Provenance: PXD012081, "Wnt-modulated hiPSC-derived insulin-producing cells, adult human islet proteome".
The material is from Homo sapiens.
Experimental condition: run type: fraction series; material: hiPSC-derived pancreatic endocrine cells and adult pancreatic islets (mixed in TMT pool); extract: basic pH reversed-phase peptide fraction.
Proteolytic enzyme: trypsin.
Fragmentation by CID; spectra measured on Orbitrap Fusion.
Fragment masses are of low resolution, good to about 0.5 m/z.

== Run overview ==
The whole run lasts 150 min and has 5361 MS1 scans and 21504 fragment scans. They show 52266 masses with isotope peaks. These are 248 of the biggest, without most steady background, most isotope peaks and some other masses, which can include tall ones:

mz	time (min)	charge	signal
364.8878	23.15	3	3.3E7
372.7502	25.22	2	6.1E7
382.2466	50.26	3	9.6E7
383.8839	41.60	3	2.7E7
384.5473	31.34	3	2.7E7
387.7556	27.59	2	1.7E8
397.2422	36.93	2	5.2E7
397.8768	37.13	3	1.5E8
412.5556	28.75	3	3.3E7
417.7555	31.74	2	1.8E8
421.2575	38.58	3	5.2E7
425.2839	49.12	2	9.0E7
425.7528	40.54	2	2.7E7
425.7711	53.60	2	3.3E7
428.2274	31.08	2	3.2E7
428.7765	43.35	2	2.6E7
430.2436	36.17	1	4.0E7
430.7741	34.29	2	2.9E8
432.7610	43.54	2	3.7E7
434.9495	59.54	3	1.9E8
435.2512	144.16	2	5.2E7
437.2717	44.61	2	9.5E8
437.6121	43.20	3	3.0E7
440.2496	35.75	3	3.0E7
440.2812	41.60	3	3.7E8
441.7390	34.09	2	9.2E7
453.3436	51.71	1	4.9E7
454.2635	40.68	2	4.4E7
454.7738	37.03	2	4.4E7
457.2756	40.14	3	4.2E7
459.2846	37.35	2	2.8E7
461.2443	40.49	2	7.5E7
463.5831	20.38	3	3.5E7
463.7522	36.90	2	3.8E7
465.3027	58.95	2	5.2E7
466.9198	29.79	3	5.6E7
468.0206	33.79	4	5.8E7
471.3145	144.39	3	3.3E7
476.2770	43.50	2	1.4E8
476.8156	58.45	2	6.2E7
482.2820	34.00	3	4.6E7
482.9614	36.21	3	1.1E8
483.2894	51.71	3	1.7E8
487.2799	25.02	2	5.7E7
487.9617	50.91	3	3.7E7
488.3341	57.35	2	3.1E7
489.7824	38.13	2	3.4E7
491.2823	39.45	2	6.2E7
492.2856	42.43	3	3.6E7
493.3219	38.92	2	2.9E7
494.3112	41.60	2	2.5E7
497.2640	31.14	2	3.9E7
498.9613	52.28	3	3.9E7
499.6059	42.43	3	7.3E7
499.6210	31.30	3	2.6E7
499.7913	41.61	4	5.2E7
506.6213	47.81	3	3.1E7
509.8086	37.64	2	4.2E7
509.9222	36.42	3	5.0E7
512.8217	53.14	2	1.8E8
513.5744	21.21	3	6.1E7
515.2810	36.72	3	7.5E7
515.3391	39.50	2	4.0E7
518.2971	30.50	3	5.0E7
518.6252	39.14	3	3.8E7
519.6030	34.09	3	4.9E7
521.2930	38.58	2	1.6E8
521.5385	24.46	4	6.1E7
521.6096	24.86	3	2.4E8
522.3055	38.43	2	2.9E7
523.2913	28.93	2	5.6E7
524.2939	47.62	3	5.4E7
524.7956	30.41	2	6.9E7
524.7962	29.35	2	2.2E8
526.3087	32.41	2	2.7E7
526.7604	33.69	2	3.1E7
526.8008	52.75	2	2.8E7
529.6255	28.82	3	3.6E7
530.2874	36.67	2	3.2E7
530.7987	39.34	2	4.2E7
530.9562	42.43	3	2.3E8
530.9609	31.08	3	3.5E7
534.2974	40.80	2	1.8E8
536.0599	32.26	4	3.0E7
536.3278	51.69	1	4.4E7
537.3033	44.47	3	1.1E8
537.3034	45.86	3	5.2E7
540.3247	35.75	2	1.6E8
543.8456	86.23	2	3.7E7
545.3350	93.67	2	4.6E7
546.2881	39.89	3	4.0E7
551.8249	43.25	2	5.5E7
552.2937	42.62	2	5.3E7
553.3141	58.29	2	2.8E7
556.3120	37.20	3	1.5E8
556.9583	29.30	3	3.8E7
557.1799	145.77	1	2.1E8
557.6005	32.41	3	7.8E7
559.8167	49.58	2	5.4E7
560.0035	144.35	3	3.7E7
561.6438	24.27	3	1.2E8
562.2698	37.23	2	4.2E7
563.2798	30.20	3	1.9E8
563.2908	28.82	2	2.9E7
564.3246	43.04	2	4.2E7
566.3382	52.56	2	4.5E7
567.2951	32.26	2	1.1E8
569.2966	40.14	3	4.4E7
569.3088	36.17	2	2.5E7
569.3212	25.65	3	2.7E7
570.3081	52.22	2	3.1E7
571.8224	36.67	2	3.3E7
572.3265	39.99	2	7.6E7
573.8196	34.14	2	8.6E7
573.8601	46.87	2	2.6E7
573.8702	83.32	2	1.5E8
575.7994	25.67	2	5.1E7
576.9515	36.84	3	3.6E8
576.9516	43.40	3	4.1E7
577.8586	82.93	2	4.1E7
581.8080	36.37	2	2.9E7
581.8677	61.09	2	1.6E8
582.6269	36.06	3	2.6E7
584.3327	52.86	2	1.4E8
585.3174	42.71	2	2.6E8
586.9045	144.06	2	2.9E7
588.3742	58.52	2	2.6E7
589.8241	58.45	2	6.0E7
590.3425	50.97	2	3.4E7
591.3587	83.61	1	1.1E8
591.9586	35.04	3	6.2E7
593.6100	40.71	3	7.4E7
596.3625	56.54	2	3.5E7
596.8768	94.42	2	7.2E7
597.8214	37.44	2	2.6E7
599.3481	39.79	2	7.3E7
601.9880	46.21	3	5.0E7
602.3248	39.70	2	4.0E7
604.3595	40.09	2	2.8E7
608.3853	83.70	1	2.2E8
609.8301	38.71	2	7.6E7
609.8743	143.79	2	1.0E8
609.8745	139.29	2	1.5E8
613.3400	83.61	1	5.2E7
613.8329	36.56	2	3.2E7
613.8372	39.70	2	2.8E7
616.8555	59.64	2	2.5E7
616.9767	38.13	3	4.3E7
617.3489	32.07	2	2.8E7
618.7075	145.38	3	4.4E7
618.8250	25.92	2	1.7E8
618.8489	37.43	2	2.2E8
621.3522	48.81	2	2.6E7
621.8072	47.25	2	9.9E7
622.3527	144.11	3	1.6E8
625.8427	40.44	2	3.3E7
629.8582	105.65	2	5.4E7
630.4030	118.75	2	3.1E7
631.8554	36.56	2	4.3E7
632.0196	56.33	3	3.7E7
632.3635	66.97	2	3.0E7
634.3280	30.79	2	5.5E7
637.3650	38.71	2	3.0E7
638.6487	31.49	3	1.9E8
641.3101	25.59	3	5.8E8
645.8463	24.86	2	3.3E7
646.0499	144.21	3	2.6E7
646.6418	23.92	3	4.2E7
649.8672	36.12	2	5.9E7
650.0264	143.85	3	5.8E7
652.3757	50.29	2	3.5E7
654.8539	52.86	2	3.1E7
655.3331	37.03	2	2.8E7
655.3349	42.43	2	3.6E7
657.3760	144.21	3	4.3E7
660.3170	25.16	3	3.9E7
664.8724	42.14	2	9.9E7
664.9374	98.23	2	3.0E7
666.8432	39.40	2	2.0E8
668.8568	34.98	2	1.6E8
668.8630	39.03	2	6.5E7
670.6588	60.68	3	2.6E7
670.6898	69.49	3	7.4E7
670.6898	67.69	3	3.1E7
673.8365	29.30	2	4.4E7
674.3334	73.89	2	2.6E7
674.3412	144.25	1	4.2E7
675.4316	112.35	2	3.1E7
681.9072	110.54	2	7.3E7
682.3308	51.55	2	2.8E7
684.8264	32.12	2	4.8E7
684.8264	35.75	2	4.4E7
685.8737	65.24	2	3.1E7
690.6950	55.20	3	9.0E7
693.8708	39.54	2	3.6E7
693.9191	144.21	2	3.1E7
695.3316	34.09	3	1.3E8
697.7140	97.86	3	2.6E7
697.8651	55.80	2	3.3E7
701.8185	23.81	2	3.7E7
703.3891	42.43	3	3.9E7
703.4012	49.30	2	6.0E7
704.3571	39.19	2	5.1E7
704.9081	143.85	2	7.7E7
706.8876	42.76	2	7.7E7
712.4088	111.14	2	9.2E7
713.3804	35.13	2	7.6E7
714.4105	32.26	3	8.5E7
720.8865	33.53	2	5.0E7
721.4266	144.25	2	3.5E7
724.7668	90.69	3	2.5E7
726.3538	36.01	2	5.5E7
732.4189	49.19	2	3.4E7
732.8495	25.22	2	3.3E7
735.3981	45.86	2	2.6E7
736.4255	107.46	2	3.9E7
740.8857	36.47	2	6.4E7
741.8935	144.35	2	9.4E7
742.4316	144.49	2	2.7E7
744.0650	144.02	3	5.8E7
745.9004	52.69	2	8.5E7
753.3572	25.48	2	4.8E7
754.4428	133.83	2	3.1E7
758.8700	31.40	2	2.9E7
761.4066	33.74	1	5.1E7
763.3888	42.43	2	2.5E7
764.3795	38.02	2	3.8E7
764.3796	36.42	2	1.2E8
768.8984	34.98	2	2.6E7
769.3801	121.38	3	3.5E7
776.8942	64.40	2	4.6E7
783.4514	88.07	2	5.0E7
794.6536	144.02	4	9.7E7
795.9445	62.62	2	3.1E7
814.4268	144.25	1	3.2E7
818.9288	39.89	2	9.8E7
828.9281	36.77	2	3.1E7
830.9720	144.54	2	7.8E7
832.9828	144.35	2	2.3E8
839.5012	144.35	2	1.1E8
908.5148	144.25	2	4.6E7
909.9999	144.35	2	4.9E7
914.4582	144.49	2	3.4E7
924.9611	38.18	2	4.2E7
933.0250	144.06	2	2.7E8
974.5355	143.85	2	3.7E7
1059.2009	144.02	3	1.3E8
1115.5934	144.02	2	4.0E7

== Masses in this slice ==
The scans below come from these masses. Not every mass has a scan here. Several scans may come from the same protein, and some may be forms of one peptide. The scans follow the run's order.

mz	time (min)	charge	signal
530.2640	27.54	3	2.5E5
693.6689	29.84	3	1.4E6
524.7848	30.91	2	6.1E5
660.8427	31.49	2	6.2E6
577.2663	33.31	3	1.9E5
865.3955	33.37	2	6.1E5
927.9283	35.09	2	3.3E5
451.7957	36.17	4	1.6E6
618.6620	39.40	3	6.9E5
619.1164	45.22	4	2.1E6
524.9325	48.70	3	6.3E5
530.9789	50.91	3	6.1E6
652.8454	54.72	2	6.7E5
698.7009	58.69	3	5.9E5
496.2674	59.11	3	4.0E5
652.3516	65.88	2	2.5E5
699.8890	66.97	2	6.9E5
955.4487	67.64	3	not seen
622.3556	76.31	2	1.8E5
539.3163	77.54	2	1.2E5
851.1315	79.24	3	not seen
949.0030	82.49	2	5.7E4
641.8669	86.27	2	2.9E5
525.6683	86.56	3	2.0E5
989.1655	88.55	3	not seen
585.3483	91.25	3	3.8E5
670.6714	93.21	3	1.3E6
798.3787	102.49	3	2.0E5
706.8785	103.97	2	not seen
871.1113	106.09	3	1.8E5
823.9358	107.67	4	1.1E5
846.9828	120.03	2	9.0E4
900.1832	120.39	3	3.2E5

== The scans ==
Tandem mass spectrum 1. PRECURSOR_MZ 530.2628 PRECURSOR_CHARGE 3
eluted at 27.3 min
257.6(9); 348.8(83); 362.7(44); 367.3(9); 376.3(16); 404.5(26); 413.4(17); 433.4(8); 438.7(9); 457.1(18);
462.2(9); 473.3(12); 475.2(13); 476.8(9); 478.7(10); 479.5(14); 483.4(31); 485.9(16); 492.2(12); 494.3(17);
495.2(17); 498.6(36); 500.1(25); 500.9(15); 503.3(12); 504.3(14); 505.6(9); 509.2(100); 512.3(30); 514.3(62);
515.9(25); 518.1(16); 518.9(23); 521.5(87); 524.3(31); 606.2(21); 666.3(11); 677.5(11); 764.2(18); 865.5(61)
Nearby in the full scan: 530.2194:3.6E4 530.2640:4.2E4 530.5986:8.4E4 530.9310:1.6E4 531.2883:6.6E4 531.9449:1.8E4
ID: [TMT6plex]-HM[Oxidation]PITSAMQGDR
Assignment confidence: 95%
Runners-up: [TMT6plex]-HMP[Oxidation]ITSAMQGDR (5%)
Localization is not certain.
From: Selenocysteine-specific elongation factor (EEFSEC, P57772)
Peaks accounted for (top candidate): 257.6 (b2++), 362.7 (b4++), 367.3 (b1), 413.4 (b5++), 433.4 (y8++), 457.1 (b6++ or y4-H2O), 475.2 (y4), 483.4 (b7-H2O++), 492.2 (b7++), 514.3 (b2), 524.3 (p-H2O+++), 606.2 (y5), 677.5 (y6), 764.2 (y7), 865.5 (y8)

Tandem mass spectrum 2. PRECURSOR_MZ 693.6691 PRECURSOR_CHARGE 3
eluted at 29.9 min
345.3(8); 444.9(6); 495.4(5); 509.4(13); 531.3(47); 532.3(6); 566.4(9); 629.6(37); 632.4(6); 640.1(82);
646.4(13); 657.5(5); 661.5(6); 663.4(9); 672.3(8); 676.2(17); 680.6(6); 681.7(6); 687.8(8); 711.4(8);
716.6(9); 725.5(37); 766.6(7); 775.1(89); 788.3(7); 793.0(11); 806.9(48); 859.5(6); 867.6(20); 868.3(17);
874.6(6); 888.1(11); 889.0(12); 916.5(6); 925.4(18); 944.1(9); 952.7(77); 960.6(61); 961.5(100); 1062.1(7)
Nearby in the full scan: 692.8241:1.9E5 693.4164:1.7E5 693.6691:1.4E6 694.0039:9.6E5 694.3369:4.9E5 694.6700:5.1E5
ID: [TMT6plex]-DADK[TMT6plex]ENC[Carbamidomethyl]SAYYER
Assignment confidence: 99%
Runners-up: none close
From: Catechol O-methyltransferase domain-containing protein 1 (COMTD1, Q86VU5)
Peaks accounted for: 345.3 (b1), 444.9 (b4++), 509.4 (b5++), 531.3 (b3), 532.3 (b3 isotope), 566.4 (b6++), 646.4 (b7++), 687.8 (p-H2O+++), 716.6 (b9-H2O++), 725.5 (b9++), 775.1 (y10++), 788.3 (y6), 806.9 (b10++), 868.3 (y12++), 944.1 (b12-H2O++), 952.7 (b12++)

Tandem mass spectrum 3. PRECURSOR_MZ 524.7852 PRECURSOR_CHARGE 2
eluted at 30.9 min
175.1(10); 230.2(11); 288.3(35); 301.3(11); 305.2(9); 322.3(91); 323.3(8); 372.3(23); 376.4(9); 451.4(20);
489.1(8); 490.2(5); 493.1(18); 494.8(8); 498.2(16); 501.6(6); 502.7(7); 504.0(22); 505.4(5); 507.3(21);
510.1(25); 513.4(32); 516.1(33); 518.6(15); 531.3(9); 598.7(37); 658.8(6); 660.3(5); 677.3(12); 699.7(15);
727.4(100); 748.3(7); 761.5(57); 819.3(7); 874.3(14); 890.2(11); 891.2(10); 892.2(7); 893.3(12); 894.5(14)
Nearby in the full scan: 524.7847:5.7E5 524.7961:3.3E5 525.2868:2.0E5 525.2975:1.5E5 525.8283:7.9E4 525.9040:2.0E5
ID: [TMT6plex]-AAPEEFR
Assignment confidence: 95%
Runners-up: none close
From: Immunoglobulin-binding protein 1 (IGBP1, P78318)
Peaks accounted for: 175.1 (y1), 301.3 (b1), 305.2 (y2-NH3), 322.3 (y2), 372.3 (b2), 451.4 (y3 or b3-H2O), 516.1 (p-H2O++), 660.3 (y5-NH3), 677.3 (y5), 727.4 (b5), 748.3 (y6), 874.3 (b6)

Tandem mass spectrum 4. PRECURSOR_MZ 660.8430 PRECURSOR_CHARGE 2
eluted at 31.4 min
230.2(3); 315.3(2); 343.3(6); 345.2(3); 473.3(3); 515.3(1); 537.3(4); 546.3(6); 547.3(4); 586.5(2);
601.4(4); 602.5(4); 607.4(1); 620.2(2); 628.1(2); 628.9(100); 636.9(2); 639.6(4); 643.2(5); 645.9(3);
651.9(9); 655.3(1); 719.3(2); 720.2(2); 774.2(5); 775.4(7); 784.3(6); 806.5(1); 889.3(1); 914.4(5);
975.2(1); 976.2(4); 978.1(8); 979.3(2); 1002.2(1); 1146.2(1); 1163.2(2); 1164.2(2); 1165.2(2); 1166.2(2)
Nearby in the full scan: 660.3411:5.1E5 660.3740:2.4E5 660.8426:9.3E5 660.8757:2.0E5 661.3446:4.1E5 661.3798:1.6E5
ID: [TMT6plex]-LPSAADM[Oxidation]QSR
Assignment confidence: 90%
Runners-up: none close
From: E3 ubiquitin-protein ligase MYCBP2 (MYCBP2, O75592)
Peaks accounted for: 315.3 (a1), 343.3 (b1), 537.3 (y4), 651.9 (p-H2O++), 784.3 (b6), 978.1 (y9), 979.3 (y9 isotope)

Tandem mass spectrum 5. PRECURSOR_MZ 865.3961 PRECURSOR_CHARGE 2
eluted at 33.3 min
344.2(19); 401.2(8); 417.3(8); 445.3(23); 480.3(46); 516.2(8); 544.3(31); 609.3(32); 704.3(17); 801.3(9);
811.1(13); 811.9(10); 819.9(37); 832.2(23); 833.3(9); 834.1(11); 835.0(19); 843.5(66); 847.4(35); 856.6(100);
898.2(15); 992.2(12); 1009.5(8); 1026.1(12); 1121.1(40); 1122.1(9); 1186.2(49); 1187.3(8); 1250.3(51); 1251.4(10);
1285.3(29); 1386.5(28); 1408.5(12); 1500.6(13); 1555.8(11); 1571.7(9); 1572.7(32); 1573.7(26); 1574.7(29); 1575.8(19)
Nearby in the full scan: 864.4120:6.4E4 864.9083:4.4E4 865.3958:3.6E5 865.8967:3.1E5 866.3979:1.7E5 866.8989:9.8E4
ID: [TMT6plex]-NTVC[Carbamidomethyl]QC[Carbamidomethyl]EEGTFR
Assignment confidence: 99%
Runners-up: none close
From: Tumor necrosis factor receptor superfamily member 10B (TNFRSF10B, O14763)
Peaks accounted for: 344.2 (b1), 417.3 (a2), 445.3 (b2), 480.3 (y4), 516.2 (a3), 544.3 (b3), 609.3 (y5), 704.3 (b4), 832.2 (b5), 833.3 (b5 isotope), 856.6 (p-H2O++), 898.2 (y7), 992.2 (b6), 1009.5 (y8-NH3), 1026.1 (y8), 1121.1 (b7), 1122.1 (b7 isotope), 1186.2 (y9), 1187.3 (y9 isotope), 1250.3 (b8), 1251.4 (b8 isotope), 1285.3 (y10), 1386.5 (y11), 1408.5 (b10), 1555.8 (b11)

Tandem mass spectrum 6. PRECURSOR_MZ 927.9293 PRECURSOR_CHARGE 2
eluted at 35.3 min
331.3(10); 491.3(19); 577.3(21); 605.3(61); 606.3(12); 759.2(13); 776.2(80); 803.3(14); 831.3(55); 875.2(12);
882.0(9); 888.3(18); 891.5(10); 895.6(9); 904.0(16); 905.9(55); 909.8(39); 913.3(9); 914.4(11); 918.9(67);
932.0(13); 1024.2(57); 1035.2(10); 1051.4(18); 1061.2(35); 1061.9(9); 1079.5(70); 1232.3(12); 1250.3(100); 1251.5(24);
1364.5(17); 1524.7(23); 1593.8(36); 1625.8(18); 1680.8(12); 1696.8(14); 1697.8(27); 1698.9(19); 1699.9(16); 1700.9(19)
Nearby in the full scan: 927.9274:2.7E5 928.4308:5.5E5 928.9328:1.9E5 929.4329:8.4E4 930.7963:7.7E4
ID: [TMT6plex]-TC[Carbamidomethyl]NPETFPSSNESR
Assignment confidence: 99%
Runners-up: none close
From: Choline transporter-like protein 2 (SLC44A2, Q8IWA5)
Peaks accounted for: 331.3 (b1), 491.3 (b2), 577.3 (a3 or y10++), 605.3 (b3), 606.3 (b3 isotope), 759.2 (y7-NH3), 776.2 (y7), 803.3 (a5), 831.3 (b5), 914.4 (b6-H2O), 918.9 (p-H2O++), 1024.2 (y9), 1051.4 (a7), 1079.5 (b7), 1250.3 (y11), 1251.5 (y11 isotope), 1364.5 (y12), 1524.7 (y13), 1593.8 (b12), 1680.8 (b13)

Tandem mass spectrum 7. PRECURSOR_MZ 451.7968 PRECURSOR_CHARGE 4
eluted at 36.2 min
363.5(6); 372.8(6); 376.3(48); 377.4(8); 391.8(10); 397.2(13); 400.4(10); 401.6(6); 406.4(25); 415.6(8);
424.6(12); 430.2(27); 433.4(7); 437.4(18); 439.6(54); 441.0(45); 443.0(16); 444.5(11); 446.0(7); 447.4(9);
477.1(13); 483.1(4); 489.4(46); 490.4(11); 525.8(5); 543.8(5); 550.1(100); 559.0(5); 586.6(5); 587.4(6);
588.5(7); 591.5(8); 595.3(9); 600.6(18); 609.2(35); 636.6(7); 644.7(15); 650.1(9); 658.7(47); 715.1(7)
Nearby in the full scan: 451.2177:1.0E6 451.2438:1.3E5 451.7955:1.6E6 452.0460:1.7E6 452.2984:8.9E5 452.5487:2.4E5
ID: [TMT6plex]-K[TMT6plex]TRPSSTVIK[TMT6plex]
Assignment confidence: 90%
Runners-up: none close
From: Heterochromatin protein 1-binding protein 3 (HP1BP3, Q5SSJ5)
Peaks accounted for: 376.3 (y1), 377.4 (y1 isotope), 439.6 (b8+++), 447.4 (p-H2O++++), 489.4 (y2), 490.4 (y2 isotope), 587.4 (b1), 588.5 (y3), 609.2 (b7++), 658.7 (b8++), 715.1 (b9++)

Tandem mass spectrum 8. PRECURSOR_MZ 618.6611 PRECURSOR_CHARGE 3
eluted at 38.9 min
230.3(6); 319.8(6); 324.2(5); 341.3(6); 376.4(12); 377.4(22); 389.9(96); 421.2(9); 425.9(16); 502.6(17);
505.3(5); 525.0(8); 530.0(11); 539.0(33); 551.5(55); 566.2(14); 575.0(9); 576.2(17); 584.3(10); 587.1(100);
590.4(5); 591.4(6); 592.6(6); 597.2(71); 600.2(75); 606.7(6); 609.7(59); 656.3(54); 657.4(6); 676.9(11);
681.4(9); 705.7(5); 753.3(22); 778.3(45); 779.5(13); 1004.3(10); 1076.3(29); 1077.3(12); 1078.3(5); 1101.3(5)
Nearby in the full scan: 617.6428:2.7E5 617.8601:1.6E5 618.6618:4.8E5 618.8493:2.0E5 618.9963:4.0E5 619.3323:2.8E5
ID: [TMT6plex]-SGAGPGPPPEPPPPSQR
Assignment confidence: 99%
Runners-up: none close
From: Zinc finger protein 219 (ZNF219, Q9P2Y4)
Peaks accounted for: 341.3 (y6++), 377.4 (b7++), 389.9 (y3 or y7++), 425.9 (b8++), 502.6 (y9++), 530.0 (b10-H2O++), 539.0 (b10++), 551.5 (y10++), 566.2 (y5-H2O), 584.3 (y5), 587.1 (b11++), 600.2 (y11++), 656.3 (b6), 657.4 (b6 isotope), 676.9 (y13++), 681.4 (y6), 705.7 (y14++), 753.3 (b7), 778.3 (y7), 779.5 (y7 isotope), 1004.3 (y9), 1076.3 (b10), 1077.3 (b10 isotope), 1101.3 (y10)

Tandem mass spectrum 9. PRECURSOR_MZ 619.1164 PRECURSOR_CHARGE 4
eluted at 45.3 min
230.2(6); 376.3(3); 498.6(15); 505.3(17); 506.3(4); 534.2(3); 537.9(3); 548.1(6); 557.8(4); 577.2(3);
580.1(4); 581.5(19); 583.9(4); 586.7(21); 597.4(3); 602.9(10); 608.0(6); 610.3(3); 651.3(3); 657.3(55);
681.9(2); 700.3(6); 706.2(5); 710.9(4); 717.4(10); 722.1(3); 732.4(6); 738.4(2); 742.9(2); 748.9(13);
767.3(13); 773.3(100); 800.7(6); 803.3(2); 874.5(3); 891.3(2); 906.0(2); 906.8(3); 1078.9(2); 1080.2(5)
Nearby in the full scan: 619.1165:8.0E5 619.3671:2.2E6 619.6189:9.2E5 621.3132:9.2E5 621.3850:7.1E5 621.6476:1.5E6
ID: [TMT6plex]-NSATEAAK[TMT6plex]PAK[TMT6plex]PDEK[TMT6plex]
Assignment confidence: 99%
Runners-up: none close
From: Exosome RNA helicase MTR4 (MTREX, P42285)
Peaks accounted for: 376.3 (y1), 505.3 (y2), 506.3 (y2 isotope), 537.9 (y5++), 581.5 (y10+++), 586.7 (b11+++), 657.3 (b13+++), 717.4 (y4), 732.4 (b5), 800.7 (y8++), 803.3 (b6), 874.5 (b7)

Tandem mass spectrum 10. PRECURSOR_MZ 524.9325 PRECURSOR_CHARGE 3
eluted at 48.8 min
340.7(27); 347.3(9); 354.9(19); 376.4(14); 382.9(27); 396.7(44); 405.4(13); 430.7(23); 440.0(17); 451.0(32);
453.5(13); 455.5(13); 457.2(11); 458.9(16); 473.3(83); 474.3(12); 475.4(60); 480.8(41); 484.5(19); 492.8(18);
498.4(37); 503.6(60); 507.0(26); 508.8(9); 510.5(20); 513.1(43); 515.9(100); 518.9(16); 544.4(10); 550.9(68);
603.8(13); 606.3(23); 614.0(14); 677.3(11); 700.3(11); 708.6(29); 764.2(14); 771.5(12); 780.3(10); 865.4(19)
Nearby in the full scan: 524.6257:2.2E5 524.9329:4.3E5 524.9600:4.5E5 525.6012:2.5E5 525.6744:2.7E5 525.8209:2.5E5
Against scan 1, this peptide measures about 15.99 Da lighter. The peaks in common include scan 1's y4, y5, y6 and y8. Moved by the same mass, divided by the ion's charge: that scan's b2 to 498.4, b4++ to 354.9, b5++ to 405.4, b7++ to 484.5.
ID: [TMT6plex]-HMPITSAMQGDR
Assignment confidence: 99%
Runners-up: none close
From: Selenocysteine-specific elongation factor (EEFSEC, P57772)
Peaks accounted for: 347.3 (y3), 354.9 (b4++), 382.9 (y7++), 405.4 (b5++), 440.0 (b6-H2O++), 457.2 (y4-H2O), 475.4 (y4), 484.5 (b7++), 498.4 (b2), 603.8 (y11++), 606.3 (y5), 614.0 (b9++), 677.3 (y6), 700.3 (b11++), 708.6 (b4), 865.4 (y8)

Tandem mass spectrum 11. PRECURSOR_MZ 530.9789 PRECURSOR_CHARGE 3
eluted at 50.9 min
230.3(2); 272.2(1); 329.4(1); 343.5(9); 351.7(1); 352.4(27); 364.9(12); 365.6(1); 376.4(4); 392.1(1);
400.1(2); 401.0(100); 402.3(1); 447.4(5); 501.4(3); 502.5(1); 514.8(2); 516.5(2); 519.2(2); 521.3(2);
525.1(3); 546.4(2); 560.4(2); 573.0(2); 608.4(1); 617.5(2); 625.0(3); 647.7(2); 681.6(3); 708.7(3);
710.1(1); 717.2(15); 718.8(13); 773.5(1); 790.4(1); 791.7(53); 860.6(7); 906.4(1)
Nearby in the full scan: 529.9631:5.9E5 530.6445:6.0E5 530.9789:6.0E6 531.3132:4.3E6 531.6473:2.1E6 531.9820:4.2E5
ID: [TMT6plex]-LGERN[Deamidated]GSSLAK[TMT6plex]
Assignment confidence: 98%
Runners-up: none close
From: Histone H1.10 (H1-10, Q92522)
Peaks accounted for: 343.5 (b1 or b4++), 376.4 (y1), 401.0 (b5++), 447.4 (y2), 501.4 (a3), 516.5 (b8++), 525.1 (p-H2O+++), 625.0 (y10++), 791.7 (y6)

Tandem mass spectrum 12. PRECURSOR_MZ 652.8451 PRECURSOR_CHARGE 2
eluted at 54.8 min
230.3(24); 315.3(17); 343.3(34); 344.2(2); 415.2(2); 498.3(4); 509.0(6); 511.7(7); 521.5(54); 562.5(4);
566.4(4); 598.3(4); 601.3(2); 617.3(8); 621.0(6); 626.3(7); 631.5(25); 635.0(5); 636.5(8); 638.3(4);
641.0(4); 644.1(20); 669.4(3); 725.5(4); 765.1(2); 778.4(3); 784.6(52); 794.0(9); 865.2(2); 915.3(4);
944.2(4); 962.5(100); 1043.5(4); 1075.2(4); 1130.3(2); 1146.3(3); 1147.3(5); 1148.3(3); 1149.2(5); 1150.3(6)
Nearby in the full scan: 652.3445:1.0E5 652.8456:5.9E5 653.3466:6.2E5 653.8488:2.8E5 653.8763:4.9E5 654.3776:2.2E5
Relative to scan 4, this peptide measures about 16.00 Da lighter. The peaks in common include that scan's b1 and b6. Moved by the same mass: scan 4's y4 to 521.5, y9 to 962.5.
ID: [TMT6plex]-LPSAADMQSR
Assignment confidence: 99%
Runners-up: none close
From: E3 ubiquitin-protein ligase MYCBP2 (MYCBP2, O75592)
Peaks accounted for: 315.3 (a1), 343.3 (b1), 521.5 (y4), 598.3 (b4), 636.5 (y5), 644.1 (p-H2O++), 669.4 (b5), 778.4 (y7), 784.6 (b6), 962.5 (y9), 1043.5 (b8)

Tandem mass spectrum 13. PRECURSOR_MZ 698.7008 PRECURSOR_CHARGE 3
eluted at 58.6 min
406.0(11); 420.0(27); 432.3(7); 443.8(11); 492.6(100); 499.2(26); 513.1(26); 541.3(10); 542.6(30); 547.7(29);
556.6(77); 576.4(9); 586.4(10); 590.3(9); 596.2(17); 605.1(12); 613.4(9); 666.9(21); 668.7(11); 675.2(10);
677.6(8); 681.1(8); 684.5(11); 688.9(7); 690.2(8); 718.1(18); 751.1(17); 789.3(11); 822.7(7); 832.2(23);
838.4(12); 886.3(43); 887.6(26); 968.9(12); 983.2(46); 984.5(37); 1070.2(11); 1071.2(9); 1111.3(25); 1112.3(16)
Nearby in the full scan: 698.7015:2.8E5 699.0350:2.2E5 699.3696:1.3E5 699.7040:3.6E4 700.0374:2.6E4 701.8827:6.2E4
ID: [TMT6plex]-RVQPQWSPPAGTQPC[Carbamidomethyl]R
Assignment confidence: 99%
Runners-up: none close
From: Cysteine--tRNA ligase, cytoplasmic (CARS1, P49589)
Peaks accounted for: 432.3 (y3), 443.8 (y8++), 492.6 (y9++), 556.6 (b7++), 605.1 (b8++), 613.4 (b3), 688.9 (b10++), 718.1 (y6), 789.3 (y7), 822.7 (b13-H2O++), 832.2 (b13++), 838.4 (b5), 886.3 (y8), 983.2 (y9), 1070.2 (y10), 1071.2 (y10 isotope), 1111.3 (b7), 1112.3 (b7 isotope)

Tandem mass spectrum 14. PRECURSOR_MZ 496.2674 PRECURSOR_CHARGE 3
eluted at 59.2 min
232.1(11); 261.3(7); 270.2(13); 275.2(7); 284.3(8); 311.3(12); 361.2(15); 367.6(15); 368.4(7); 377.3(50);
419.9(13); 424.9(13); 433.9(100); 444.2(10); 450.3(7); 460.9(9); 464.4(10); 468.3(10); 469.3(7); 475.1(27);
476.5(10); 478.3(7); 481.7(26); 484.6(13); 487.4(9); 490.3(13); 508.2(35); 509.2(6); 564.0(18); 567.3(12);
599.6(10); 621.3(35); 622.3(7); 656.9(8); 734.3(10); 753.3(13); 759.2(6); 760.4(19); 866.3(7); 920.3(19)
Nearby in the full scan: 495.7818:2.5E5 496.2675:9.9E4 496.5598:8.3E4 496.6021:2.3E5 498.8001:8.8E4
ID: [TMT6plex]-HTVGELLM[Oxidation]ADR
Assignment confidence: 99%
Runners-up: none close
From: Sodium-dependent multivitamin transporter (SLC5A6, Q9Y289)
Peaks accounted for: 284.3 (b3++), 311.3 (y5++), 361.2 (y3), 367.6 (y6++), 377.3 (b5++), 424.9 (b6-H2O++), 433.9 (b6++), 450.3 (b2-H2O), 460.9 (y8++), 468.3 (b2), 508.2 (y4), 509.2 (y4 isotope), 564.0 (b8++), 567.3 (b3), 599.6 (b9++), 621.3 (y5), 622.3 (y5 isotope), 656.9 (b10++), 734.3 (y6), 753.3 (b5)

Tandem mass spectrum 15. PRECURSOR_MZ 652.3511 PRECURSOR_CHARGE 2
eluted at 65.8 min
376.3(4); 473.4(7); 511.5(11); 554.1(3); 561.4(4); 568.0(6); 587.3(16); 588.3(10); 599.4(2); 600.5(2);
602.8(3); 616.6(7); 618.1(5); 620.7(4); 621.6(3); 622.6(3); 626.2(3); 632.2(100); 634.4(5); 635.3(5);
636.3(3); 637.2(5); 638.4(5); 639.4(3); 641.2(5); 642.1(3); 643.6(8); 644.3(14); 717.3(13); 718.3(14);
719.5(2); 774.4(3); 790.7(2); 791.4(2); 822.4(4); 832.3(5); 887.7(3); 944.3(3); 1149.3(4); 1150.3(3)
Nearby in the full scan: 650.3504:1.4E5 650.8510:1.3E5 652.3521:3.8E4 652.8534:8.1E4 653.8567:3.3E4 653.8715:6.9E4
ID: [TMT6plex]-NQDWLGVSR
Assignment confidence: 60%
Runners-up: anything else (40%)
From: Melanocyte protein PMEL (PMEL, P40967), if the peptide is right
Peaks accounted for: 587.3 (b3), 643.6 (p-H2O++), 644.3 (p-NH3++), 717.3 (y6), 832.3 (y7)

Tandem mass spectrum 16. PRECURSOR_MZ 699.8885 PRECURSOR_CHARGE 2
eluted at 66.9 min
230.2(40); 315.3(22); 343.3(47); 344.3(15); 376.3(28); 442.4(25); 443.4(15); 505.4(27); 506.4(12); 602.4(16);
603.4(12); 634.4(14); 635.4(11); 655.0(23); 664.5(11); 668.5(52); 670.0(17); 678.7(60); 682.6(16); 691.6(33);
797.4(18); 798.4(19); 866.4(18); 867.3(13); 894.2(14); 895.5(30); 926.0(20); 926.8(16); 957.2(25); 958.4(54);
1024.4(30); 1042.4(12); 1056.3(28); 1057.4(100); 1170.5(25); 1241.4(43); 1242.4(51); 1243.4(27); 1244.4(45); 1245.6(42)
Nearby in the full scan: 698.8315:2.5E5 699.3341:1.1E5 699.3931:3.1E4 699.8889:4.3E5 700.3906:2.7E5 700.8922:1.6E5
ID: [TMT6plex]-IVC[Carbamidomethyl]YEEK[TMT6plex]
Assignment confidence: 99%
Runners-up: none close
From: Translation initiation factor IF-2, mitochondrial (MTIF2, P46199)
Peaks accounted for: 315.3 (a1), 343.3 (b1), 376.3 (y1), 442.4 (b2), 505.4 (y2), 506.4 (y2 isotope), 602.4 (b3), 634.4 (y3), 797.4 (y4)

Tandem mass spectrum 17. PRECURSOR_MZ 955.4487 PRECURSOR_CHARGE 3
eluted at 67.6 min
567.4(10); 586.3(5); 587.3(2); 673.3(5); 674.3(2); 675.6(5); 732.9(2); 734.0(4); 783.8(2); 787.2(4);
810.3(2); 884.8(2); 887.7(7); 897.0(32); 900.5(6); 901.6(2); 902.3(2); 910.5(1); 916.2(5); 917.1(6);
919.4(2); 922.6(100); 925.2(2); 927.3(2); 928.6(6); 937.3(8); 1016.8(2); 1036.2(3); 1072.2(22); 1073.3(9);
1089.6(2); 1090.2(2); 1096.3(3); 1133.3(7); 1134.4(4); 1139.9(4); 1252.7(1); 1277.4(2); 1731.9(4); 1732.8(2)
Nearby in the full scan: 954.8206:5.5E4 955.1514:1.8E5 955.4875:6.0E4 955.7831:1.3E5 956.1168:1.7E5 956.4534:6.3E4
ID: [TMT6plex]-ATGSAGLLGDPEC[Carbamidomethyl]EGSPPEHSPEQGR
Assignment confidence: 90%
Runners-up: none close
From: Brefeldin A-inhibited guanine nucleotide-exchange protein 3 (ARFGEF3, Q5TH69)
Peaks accounted for: 567.4 (y10++), 586.3 (y5), 587.3 (y5 isotope), 673.3 (y6), 783.8 (y14++), 787.2 (b7), 810.3 (y7), 887.7 (y16-H2O++), 897.0 (y16++), 900.5 (b8), 901.6 (b8 isotope), 1036.2 (y9), 1072.2 (b10), 1073.3 (b10 isotope), 1133.3 (y10), 1134.4 (y10 isotope), 1139.9 (b21++), 1277.4 (y12)

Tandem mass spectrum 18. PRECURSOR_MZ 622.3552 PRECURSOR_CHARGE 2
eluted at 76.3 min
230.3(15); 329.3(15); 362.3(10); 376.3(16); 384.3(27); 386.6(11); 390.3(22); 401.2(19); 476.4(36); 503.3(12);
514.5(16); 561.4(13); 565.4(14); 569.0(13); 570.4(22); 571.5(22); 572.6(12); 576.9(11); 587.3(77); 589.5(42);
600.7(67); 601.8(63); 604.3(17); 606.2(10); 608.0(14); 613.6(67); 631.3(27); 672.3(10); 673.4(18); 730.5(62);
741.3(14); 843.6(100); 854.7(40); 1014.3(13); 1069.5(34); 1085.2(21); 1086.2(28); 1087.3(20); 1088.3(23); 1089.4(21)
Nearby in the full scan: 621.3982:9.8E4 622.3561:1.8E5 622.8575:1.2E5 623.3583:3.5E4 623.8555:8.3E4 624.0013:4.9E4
ID: [TMT6plex]-C[Carbamidomethyl]LQVLPER
Assignment confidence: 99%
Runners-up: none close
From: Geranylgeranyl transferase type-1 subunit beta (PGGT1B, P53609)
Peaks accounted for: 362.3 (a1), 384.3 (y3-NH3), 390.3 (b1), 401.2 (y3), 503.3 (b2), 514.5 (y4), 631.3 (b3), 730.5 (b4), 741.3 (y6), 843.6 (b5), 854.7 (y7), 1069.5 (b7)

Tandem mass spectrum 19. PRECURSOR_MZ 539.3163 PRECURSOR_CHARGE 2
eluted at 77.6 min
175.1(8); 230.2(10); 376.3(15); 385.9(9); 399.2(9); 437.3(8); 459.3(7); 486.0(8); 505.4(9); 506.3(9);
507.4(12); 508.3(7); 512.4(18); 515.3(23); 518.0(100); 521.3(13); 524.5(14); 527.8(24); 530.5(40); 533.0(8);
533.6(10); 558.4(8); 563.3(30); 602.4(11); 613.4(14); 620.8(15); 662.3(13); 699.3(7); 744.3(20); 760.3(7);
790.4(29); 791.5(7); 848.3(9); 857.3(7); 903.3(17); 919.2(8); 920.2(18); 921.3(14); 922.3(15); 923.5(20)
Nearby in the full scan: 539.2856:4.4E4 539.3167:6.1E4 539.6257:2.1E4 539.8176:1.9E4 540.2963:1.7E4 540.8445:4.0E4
ID: [TMT6plex]-GFEVQLR
Assignment confidence: 98%
Runners-up: none close
From: Sodium channel and clathrin linker 1 (SCLT1, Q96NL6)
Peaks accounted for: 175.1 (y1), 399.2 (y3-NH3), 515.3 (y4), 530.5 (p-H2O++), 563.3 (b3), 662.3 (b4), 790.4 (b5), 903.3 (b6)

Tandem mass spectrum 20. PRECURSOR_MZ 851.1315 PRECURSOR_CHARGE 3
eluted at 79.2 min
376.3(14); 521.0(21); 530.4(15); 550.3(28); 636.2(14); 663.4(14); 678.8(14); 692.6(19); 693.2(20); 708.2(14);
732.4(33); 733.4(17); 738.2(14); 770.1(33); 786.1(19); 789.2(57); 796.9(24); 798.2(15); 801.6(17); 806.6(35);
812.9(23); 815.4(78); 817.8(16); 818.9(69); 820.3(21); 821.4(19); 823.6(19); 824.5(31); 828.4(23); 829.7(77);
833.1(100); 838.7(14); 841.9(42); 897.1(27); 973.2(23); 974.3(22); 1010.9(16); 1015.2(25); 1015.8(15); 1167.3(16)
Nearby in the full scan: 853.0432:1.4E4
ID: no confident match

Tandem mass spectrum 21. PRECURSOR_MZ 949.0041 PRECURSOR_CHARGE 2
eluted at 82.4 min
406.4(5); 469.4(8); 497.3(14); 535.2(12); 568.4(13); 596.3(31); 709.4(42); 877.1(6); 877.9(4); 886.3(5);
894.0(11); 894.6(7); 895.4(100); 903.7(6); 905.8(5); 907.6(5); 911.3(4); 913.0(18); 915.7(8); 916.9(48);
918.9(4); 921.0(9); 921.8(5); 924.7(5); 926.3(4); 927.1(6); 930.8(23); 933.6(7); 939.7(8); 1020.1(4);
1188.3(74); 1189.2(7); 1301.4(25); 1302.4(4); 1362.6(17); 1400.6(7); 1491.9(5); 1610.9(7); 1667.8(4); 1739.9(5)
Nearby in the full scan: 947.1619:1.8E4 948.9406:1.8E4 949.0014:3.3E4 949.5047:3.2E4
ID: [TMT6plex]-GPLVLPAGGGAQDESGSR
Assignment confidence: 90%
Runners-up: none close
From: PWWP domain-containing DNA repair factor 3A (PWWP3A, Q2TAK8)
Peaks accounted for: 469.4 (a3), 497.3 (b3), 535.2 (y5), 568.4 (a4), 596.3 (b4), 709.4 (b5), 939.7 (p-H2O++), 1188.3 (y13), 1189.2 (y13 isotope), 1301.4 (y14), 1302.4 (y14 isotope), 1362.6 (b13), 1400.6 (y15), 1491.9 (b14), 1610.9 (y17)

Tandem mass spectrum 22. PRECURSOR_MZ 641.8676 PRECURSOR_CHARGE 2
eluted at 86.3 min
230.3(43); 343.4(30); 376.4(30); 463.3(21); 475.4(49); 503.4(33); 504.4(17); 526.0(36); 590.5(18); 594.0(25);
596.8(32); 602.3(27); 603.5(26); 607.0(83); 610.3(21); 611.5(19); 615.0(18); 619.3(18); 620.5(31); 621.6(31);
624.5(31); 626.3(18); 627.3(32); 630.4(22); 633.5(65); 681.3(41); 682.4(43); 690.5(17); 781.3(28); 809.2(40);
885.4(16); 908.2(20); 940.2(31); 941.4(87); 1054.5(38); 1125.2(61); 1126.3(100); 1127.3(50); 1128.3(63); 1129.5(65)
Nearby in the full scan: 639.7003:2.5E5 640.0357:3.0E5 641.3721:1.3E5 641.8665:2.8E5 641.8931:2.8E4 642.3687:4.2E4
ID: [TMT6plex]-LC[Carbamidomethyl]VSMSK[TMT6plex]
Assignment confidence: 99%
Runners-up: none close
From: Midasin (MDN1, Q9NU22)
Peaks accounted for: 343.4 (b1), 376.4 (y1), 463.3 (y2), 475.4 (a2), 503.4 (b2), 602.3 (b3), 681.3 (y4)

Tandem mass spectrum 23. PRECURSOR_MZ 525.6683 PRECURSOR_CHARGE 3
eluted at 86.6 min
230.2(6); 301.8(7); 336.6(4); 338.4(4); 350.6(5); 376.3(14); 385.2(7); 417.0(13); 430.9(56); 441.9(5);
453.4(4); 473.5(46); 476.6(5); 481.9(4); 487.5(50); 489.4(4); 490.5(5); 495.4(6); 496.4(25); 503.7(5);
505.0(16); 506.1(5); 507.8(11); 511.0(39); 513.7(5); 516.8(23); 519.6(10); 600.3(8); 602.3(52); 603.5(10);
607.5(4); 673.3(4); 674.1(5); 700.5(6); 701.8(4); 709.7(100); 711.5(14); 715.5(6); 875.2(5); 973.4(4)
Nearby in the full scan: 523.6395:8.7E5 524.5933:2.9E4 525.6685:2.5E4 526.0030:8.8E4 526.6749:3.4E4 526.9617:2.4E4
ID: [TMT6plex]-K[TMT6plex]LC[Carbamidomethyl]IPEK[TMT6plex]
Assignment confidence: 99%
Runners-up: none close
From: E3 ubiquitin-protein ligase UBR5 (UBR5, O95071)
Peaks accounted for: 301.8 (y3++), 376.3 (y1), 430.9 (b3++), 487.5 (b4++), 519.6 (p-H2O+++), 600.3 (b6++), 602.3 (y3), 700.5 (b2), 715.5 (y4)

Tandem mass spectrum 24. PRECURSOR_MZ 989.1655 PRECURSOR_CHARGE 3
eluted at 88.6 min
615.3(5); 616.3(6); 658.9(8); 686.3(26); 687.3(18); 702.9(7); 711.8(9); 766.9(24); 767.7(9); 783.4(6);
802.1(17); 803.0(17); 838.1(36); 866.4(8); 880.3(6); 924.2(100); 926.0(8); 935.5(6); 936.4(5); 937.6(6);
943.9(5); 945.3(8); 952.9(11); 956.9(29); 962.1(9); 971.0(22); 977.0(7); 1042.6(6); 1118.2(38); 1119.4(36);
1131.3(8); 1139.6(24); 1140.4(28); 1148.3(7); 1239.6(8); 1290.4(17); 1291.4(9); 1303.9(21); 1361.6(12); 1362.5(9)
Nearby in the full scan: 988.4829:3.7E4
ID: [TMT6plex]-LRESETSVTTAQAAGDPEYLEQPSR with an M+1 precursor
Assignment confidence: 90%
Runners-up: none close
From: Ubiquitin carboxyl-terminal hydrolase 25 (USP25, Q9UHP3)
Peaks accounted for: 616.3 (y5), 702.9 (b11++), 766.9 (b12++), 802.1 (b13++), 838.1 (b14++), 866.4 (b15++), 924.2 (b16++), 945.3 (b6), 1118.2 (y9), 1131.3 (b8), 1239.6 (b21++), 1290.4 (y11), 1291.4 (y11 isotope), 1303.9 (b22++), 1361.6 (y12), 1362.5 (y12 isotope)

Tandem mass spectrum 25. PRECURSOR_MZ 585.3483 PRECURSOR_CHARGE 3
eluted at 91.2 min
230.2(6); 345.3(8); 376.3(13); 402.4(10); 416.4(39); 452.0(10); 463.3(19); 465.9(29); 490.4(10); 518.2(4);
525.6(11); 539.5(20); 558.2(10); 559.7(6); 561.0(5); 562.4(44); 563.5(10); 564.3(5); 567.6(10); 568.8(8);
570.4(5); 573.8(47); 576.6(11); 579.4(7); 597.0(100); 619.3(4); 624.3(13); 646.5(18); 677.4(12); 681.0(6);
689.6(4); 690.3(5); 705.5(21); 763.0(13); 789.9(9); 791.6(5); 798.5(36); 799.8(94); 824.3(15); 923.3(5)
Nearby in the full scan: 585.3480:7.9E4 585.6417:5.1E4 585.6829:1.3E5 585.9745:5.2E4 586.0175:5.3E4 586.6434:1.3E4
ID: [TMT6plex]-DK[TMT6plex]EVFDVSK[TMT6plex]
Assignment confidence: 99%
Runners-up: none close
From: Probable ATP-dependent RNA helicase DDX10 (DDX10, Q13206)
Peaks accounted for: 345.3 (b1), 376.3 (y1), 416.4 (b3++), 463.3 (y2), 465.9 (b4++), 539.5 (b5++), 562.4 (y3), 563.5 (y3 isotope), 579.4 (p-H2O+++), 597.0 (b6++), 646.5 (b7++), 677.4 (y4), 681.0 (b8-H2O++), 705.5 (y8++), 824.3 (y5)

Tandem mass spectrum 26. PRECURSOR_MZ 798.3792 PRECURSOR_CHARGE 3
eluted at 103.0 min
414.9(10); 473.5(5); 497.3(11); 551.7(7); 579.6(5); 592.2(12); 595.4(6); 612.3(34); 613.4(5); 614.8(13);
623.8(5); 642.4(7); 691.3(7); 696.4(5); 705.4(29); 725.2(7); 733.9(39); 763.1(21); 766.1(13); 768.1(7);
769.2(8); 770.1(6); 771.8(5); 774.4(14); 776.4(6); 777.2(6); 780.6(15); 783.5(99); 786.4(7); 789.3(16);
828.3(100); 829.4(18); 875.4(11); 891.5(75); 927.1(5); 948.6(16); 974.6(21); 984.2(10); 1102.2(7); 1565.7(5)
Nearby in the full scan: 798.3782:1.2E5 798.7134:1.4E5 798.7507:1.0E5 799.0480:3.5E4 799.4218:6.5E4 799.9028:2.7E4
ID: [TMT6plex]-AENN[Deamidated]SEVGASGYGVPGPTWDR
Assignment confidence: 45%
Runners-up: [TMT6plex]-AEN[Deamidated]NSEVGASGYGVPGPTWDR (40%); anything else (15%)
Localization is not certain.
From: ATP-dependent RNA helicase A (DHX9, Q08211)
Peaks accounted for (top candidate): 414.9 (y7++), 551.7 (b9++), 595.4 (b10++), 614.8 (b11-H2O++), 623.8 (b11++), 696.4 (b12-H2O++), 705.4 (b12++), 733.9 (b13++), 774.4 (b14-H2O++), 783.5 (b14++), 828.3 (y7), 829.4 (y7 isotope), 875.4 (b6), 974.6 (b7), 984.2 (y9), 1565.7 (b14)

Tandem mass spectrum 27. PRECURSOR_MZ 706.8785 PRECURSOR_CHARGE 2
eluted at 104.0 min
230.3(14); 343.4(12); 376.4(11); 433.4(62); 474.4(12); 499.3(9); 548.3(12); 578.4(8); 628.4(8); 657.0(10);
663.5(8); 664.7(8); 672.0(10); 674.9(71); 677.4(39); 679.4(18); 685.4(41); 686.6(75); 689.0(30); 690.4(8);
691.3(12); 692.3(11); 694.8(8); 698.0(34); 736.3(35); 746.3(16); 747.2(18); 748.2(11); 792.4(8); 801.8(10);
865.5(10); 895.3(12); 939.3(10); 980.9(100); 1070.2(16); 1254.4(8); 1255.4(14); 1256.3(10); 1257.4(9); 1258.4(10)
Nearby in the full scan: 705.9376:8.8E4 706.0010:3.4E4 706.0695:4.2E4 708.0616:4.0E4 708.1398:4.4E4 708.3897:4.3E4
ID: [TMT6plex]-LMFDEN[Deamidated]GK[TMT6plex]
Assignment confidence: 99%
Runners-up: none close
From: Translation initiation factor IF-2, mitochondrial (MTIF2, P46199)
Peaks accounted for: 343.4 (b1), 376.4 (y1), 433.4 (y2), 474.4 (b2), 548.3 (y3), 677.4 (y4), 698.0 (p-H2O++), 792.4 (y5), 865.5 (b5)

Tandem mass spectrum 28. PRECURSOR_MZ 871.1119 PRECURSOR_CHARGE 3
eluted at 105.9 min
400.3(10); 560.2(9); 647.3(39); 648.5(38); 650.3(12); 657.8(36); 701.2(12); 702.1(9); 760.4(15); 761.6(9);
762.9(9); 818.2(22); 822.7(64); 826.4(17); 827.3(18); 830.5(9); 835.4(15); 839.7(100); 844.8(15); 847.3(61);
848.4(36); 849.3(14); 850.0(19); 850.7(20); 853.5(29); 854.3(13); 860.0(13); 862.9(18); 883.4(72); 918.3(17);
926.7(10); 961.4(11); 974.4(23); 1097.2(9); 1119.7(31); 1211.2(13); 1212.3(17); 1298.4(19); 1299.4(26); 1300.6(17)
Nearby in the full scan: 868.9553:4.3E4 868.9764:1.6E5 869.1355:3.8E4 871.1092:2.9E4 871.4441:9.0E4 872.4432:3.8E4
ID: [TMT6plex]-VAPQQDDLDSPQQISISNAEAR
Assignment confidence: 90%
Runners-up: none close
From: Laminin subunit alpha-2 (LAMA2, P24043)
Peaks accounted for: 400.3 (b2), 560.2 (y5), 647.3 (y6), 657.8 (y12++), 701.2 (y13++), 760.4 (y7), 762.9 (b12++), 826.4 (b13++), 847.3 (y8), 848.4 (y8 isotope), 883.4 (b14++), 926.7 (b15++)

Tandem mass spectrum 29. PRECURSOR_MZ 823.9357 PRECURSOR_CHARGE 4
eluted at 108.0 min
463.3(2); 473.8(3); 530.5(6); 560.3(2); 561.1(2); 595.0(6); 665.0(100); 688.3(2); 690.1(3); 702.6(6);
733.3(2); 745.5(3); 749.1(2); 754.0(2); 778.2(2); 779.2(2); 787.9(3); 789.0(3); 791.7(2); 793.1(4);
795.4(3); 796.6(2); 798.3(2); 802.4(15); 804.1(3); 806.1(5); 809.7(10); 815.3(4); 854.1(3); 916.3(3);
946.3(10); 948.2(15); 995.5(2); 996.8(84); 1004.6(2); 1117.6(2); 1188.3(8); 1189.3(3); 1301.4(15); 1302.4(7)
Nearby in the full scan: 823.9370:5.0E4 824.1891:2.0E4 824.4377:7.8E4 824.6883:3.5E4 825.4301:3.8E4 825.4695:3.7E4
ID: [TMT6plex]-EAEEEELEIPPQYQAGGSGIHRPVAK[TMT6plex]
Assignment confidence: 90%
Runners-up: none close
From: RRP12-like protein (RRP12, Q5JTH9)
Peaks accounted for: 665.0 (y17+++), 688.3 (b4), 754.0 (y13++), 946.3 (b6), 948.2 (y16++), 996.8 (y17++), 1188.3 (b8), 1189.3 (b8 isotope), 1301.4 (b9), 1302.4 (b9 isotope)

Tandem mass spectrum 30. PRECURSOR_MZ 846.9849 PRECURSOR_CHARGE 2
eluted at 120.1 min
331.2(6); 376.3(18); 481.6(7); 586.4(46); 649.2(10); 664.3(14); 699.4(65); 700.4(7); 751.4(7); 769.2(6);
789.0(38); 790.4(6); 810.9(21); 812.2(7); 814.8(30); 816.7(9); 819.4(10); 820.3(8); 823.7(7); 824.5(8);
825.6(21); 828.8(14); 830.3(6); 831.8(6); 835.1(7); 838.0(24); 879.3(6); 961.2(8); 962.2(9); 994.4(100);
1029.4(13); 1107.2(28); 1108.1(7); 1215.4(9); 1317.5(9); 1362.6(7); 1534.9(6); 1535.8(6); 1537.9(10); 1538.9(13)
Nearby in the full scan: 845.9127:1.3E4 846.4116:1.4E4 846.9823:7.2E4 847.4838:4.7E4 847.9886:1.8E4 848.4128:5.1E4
ID: [TMT6plex]-TFGESQDLPLK[TMT6plex]
Assignment confidence: 99%
Runners-up: none close
From: Transcription regulator protein BACH1 (BACH1, O14867)
Peaks accounted for: 331.2 (b1), 376.3 (y1), 586.4 (y3), 664.3 (b4), 699.4 (y4), 700.4 (y4 isotope), 751.4 (b5), 814.8 (y5), 838.0 (p-H2O++), 879.3 (b6), 994.4 (b7), 1029.4 (y7), 1107.2 (b8), 1108.1 (b8 isotope), 1215.4 (y9), 1317.5 (b10), 1362.6 (y10)

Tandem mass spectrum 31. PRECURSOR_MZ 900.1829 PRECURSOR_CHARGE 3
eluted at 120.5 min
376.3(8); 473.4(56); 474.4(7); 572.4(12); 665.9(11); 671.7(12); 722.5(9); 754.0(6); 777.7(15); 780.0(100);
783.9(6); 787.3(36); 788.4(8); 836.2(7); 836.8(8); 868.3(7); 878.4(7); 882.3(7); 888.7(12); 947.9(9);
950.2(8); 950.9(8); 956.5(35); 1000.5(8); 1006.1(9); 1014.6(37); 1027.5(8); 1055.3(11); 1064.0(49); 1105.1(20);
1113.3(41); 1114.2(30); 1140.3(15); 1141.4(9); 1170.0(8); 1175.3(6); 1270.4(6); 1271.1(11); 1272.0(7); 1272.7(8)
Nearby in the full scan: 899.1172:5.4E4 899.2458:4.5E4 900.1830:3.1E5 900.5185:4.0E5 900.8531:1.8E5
ID: [TMT6plex]-IQSNDGK[TMT6plex]ELDINNQVVPK[TMT6plex]
Assignment confidence: 99%
Runners-up: none close
From: Protein GOLM2 (GOLM2, Q6P4E1)
Peaks accounted for: 376.3 (y1), 473.4 (y2), 474.4 (y2 isotope), 572.4 (y3), 665.9 (b8++), 671.7 (y4), 722.5 (b9++), 780.0 (b10++), 787.3 (b5), 788.4 (b5 isotope), 836.8 (b11++), 947.9 (y13-H2O++ or y13-NH3++), 950.9 (b13++), 956.5 (y13++), 1014.6 (b14++ or y14++), 1027.5 (y7), 1055.3 (b15-H2O++), 1064.0 (b15++), 1105.1 (b16-NH3++ or b16-H2O++), 1113.3 (b16++)

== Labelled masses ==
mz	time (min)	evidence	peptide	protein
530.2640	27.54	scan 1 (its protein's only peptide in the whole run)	[TMT6plex]-HM[Oxidation]PITSAMQGDR (site uncertain)	EEFSEC (rests on one peptide)
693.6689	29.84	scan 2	[TMT6plex]-DADK[TMT6plex]ENC[Carbamidomethyl]SAYYER	COMTD1
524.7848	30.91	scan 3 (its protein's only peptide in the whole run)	[TMT6plex]-AAPEEFR	IGBP1 (rests on one peptide)
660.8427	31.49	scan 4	[TMT6plex]-LPSAADM[Oxidation]QSR	MYCBP2
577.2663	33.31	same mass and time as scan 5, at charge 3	[TMT6plex]-NTVC[Carbamidomethyl]QC[Carbamidomethyl]EEGTFR	TNFRSF10B
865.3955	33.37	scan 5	[TMT6plex]-NTVC[Carbamidomethyl]QC[Carbamidomethyl]EEGTFR	TNFRSF10B
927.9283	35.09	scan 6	[TMT6plex]-TC[Carbamidomethyl]NPETFPSSNESR	SLC44A2
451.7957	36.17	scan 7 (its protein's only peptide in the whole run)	[TMT6plex]-K[TMT6plex]TRPSSTVIK[TMT6plex]	HP1BP3 (rests on one peptide)
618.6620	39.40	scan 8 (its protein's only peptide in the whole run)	[TMT6plex]-SGAGPGPPPEPPPPSQR	ZNF219 (rests on one peptide)
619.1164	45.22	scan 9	[TMT6plex]-NSATEAAK[TMT6plex]PAK[TMT6plex]PDEK[TMT6plex]	MTREX
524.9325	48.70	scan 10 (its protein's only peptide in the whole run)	[TMT6plex]-HMPITSAMQGDR	EEFSEC (rests on one peptide)
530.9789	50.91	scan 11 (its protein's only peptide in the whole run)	[TMT6plex]-LGERN[Deamidated]GSSLAK[TMT6plex]	H1-10 (rests on one peptide)
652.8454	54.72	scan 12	[TMT6plex]-LPSAADMQSR	MYCBP2
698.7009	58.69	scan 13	[TMT6plex]-RVQPQWSPPAGTQPC[Carbamidomethyl]R	CARS1
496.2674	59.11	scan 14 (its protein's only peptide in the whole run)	[TMT6plex]-HTVGELLM[Oxidation]ADR	SLC5A6 (rests on one peptide)
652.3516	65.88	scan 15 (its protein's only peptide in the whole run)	[TMT6plex]-NQDWLGVSR (uncertain)	PMEL, if the peptide is right (rests on one peptide)
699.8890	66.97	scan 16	[TMT6plex]-IVC[Carbamidomethyl]YEEK[TMT6plex]	MTIF2
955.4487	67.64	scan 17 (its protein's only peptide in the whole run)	[TMT6plex]-ATGSAGLLGDPEC[Carbamidomethyl]EGSPPEHSPEQGR	ARFGEF3 (rests on one peptide)
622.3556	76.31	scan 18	[TMT6plex]-C[Carbamidomethyl]LQVLPER	PGGT1B
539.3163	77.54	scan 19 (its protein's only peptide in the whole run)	[TMT6plex]-GFEVQLR	SCLT1 (rests on one peptide)
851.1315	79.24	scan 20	not assigned	-
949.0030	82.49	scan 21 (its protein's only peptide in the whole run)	[TMT6plex]-GPLVLPAGGGAQDESGSR	PWWP3A (rests on one peptide)
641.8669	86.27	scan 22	[TMT6plex]-LC[Carbamidomethyl]VSMSK[TMT6plex]	MDN1
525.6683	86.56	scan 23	[TMT6plex]-K[TMT6plex]LC[Carbamidomethyl]IPEK[TMT6plex]	UBR5
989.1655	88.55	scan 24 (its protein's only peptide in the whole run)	[TMT6plex]-LRESETSVTTAQAAGDPEYLEQPSR with an M+1 precursor	USP25 (rests on one peptide)
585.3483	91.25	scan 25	[TMT6plex]-DK[TMT6plex]EVFDVSK[TMT6plex]	DDX10
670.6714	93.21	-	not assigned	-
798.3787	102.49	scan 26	[TMT6plex]-AENN[Deamidated]SEVGASGYGVPGPTWDR (site uncertain)	DHX9
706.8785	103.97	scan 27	[TMT6plex]-LMFDEN[Deamidated]GK[TMT6plex]	MTIF2
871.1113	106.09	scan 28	[TMT6plex]-VAPQQDDLDSPQQISISNAEAR	LAMA2
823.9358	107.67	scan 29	[TMT6plex]-EAEEEELEIPPQYQAGGSGIHRPVAK[TMT6plex]	RRP12
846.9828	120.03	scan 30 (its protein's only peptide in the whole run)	[TMT6plex]-TFGESQDLPLK[TMT6plex]	BACH1 (rests on one peptide)
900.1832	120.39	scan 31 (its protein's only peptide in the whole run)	[TMT6plex]-IQSNDGK[TMT6plex]ELDINNQVVPK[TMT6plex]	GOLM2 (rests on one peptide)

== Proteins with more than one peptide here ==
- Scans 16 and 27: 2 peptides of Translation initiation factor IF-2, mitochondrial (MTIF2, P46199). These scans cover residues 398-405 and 709-715 of its 727 residues.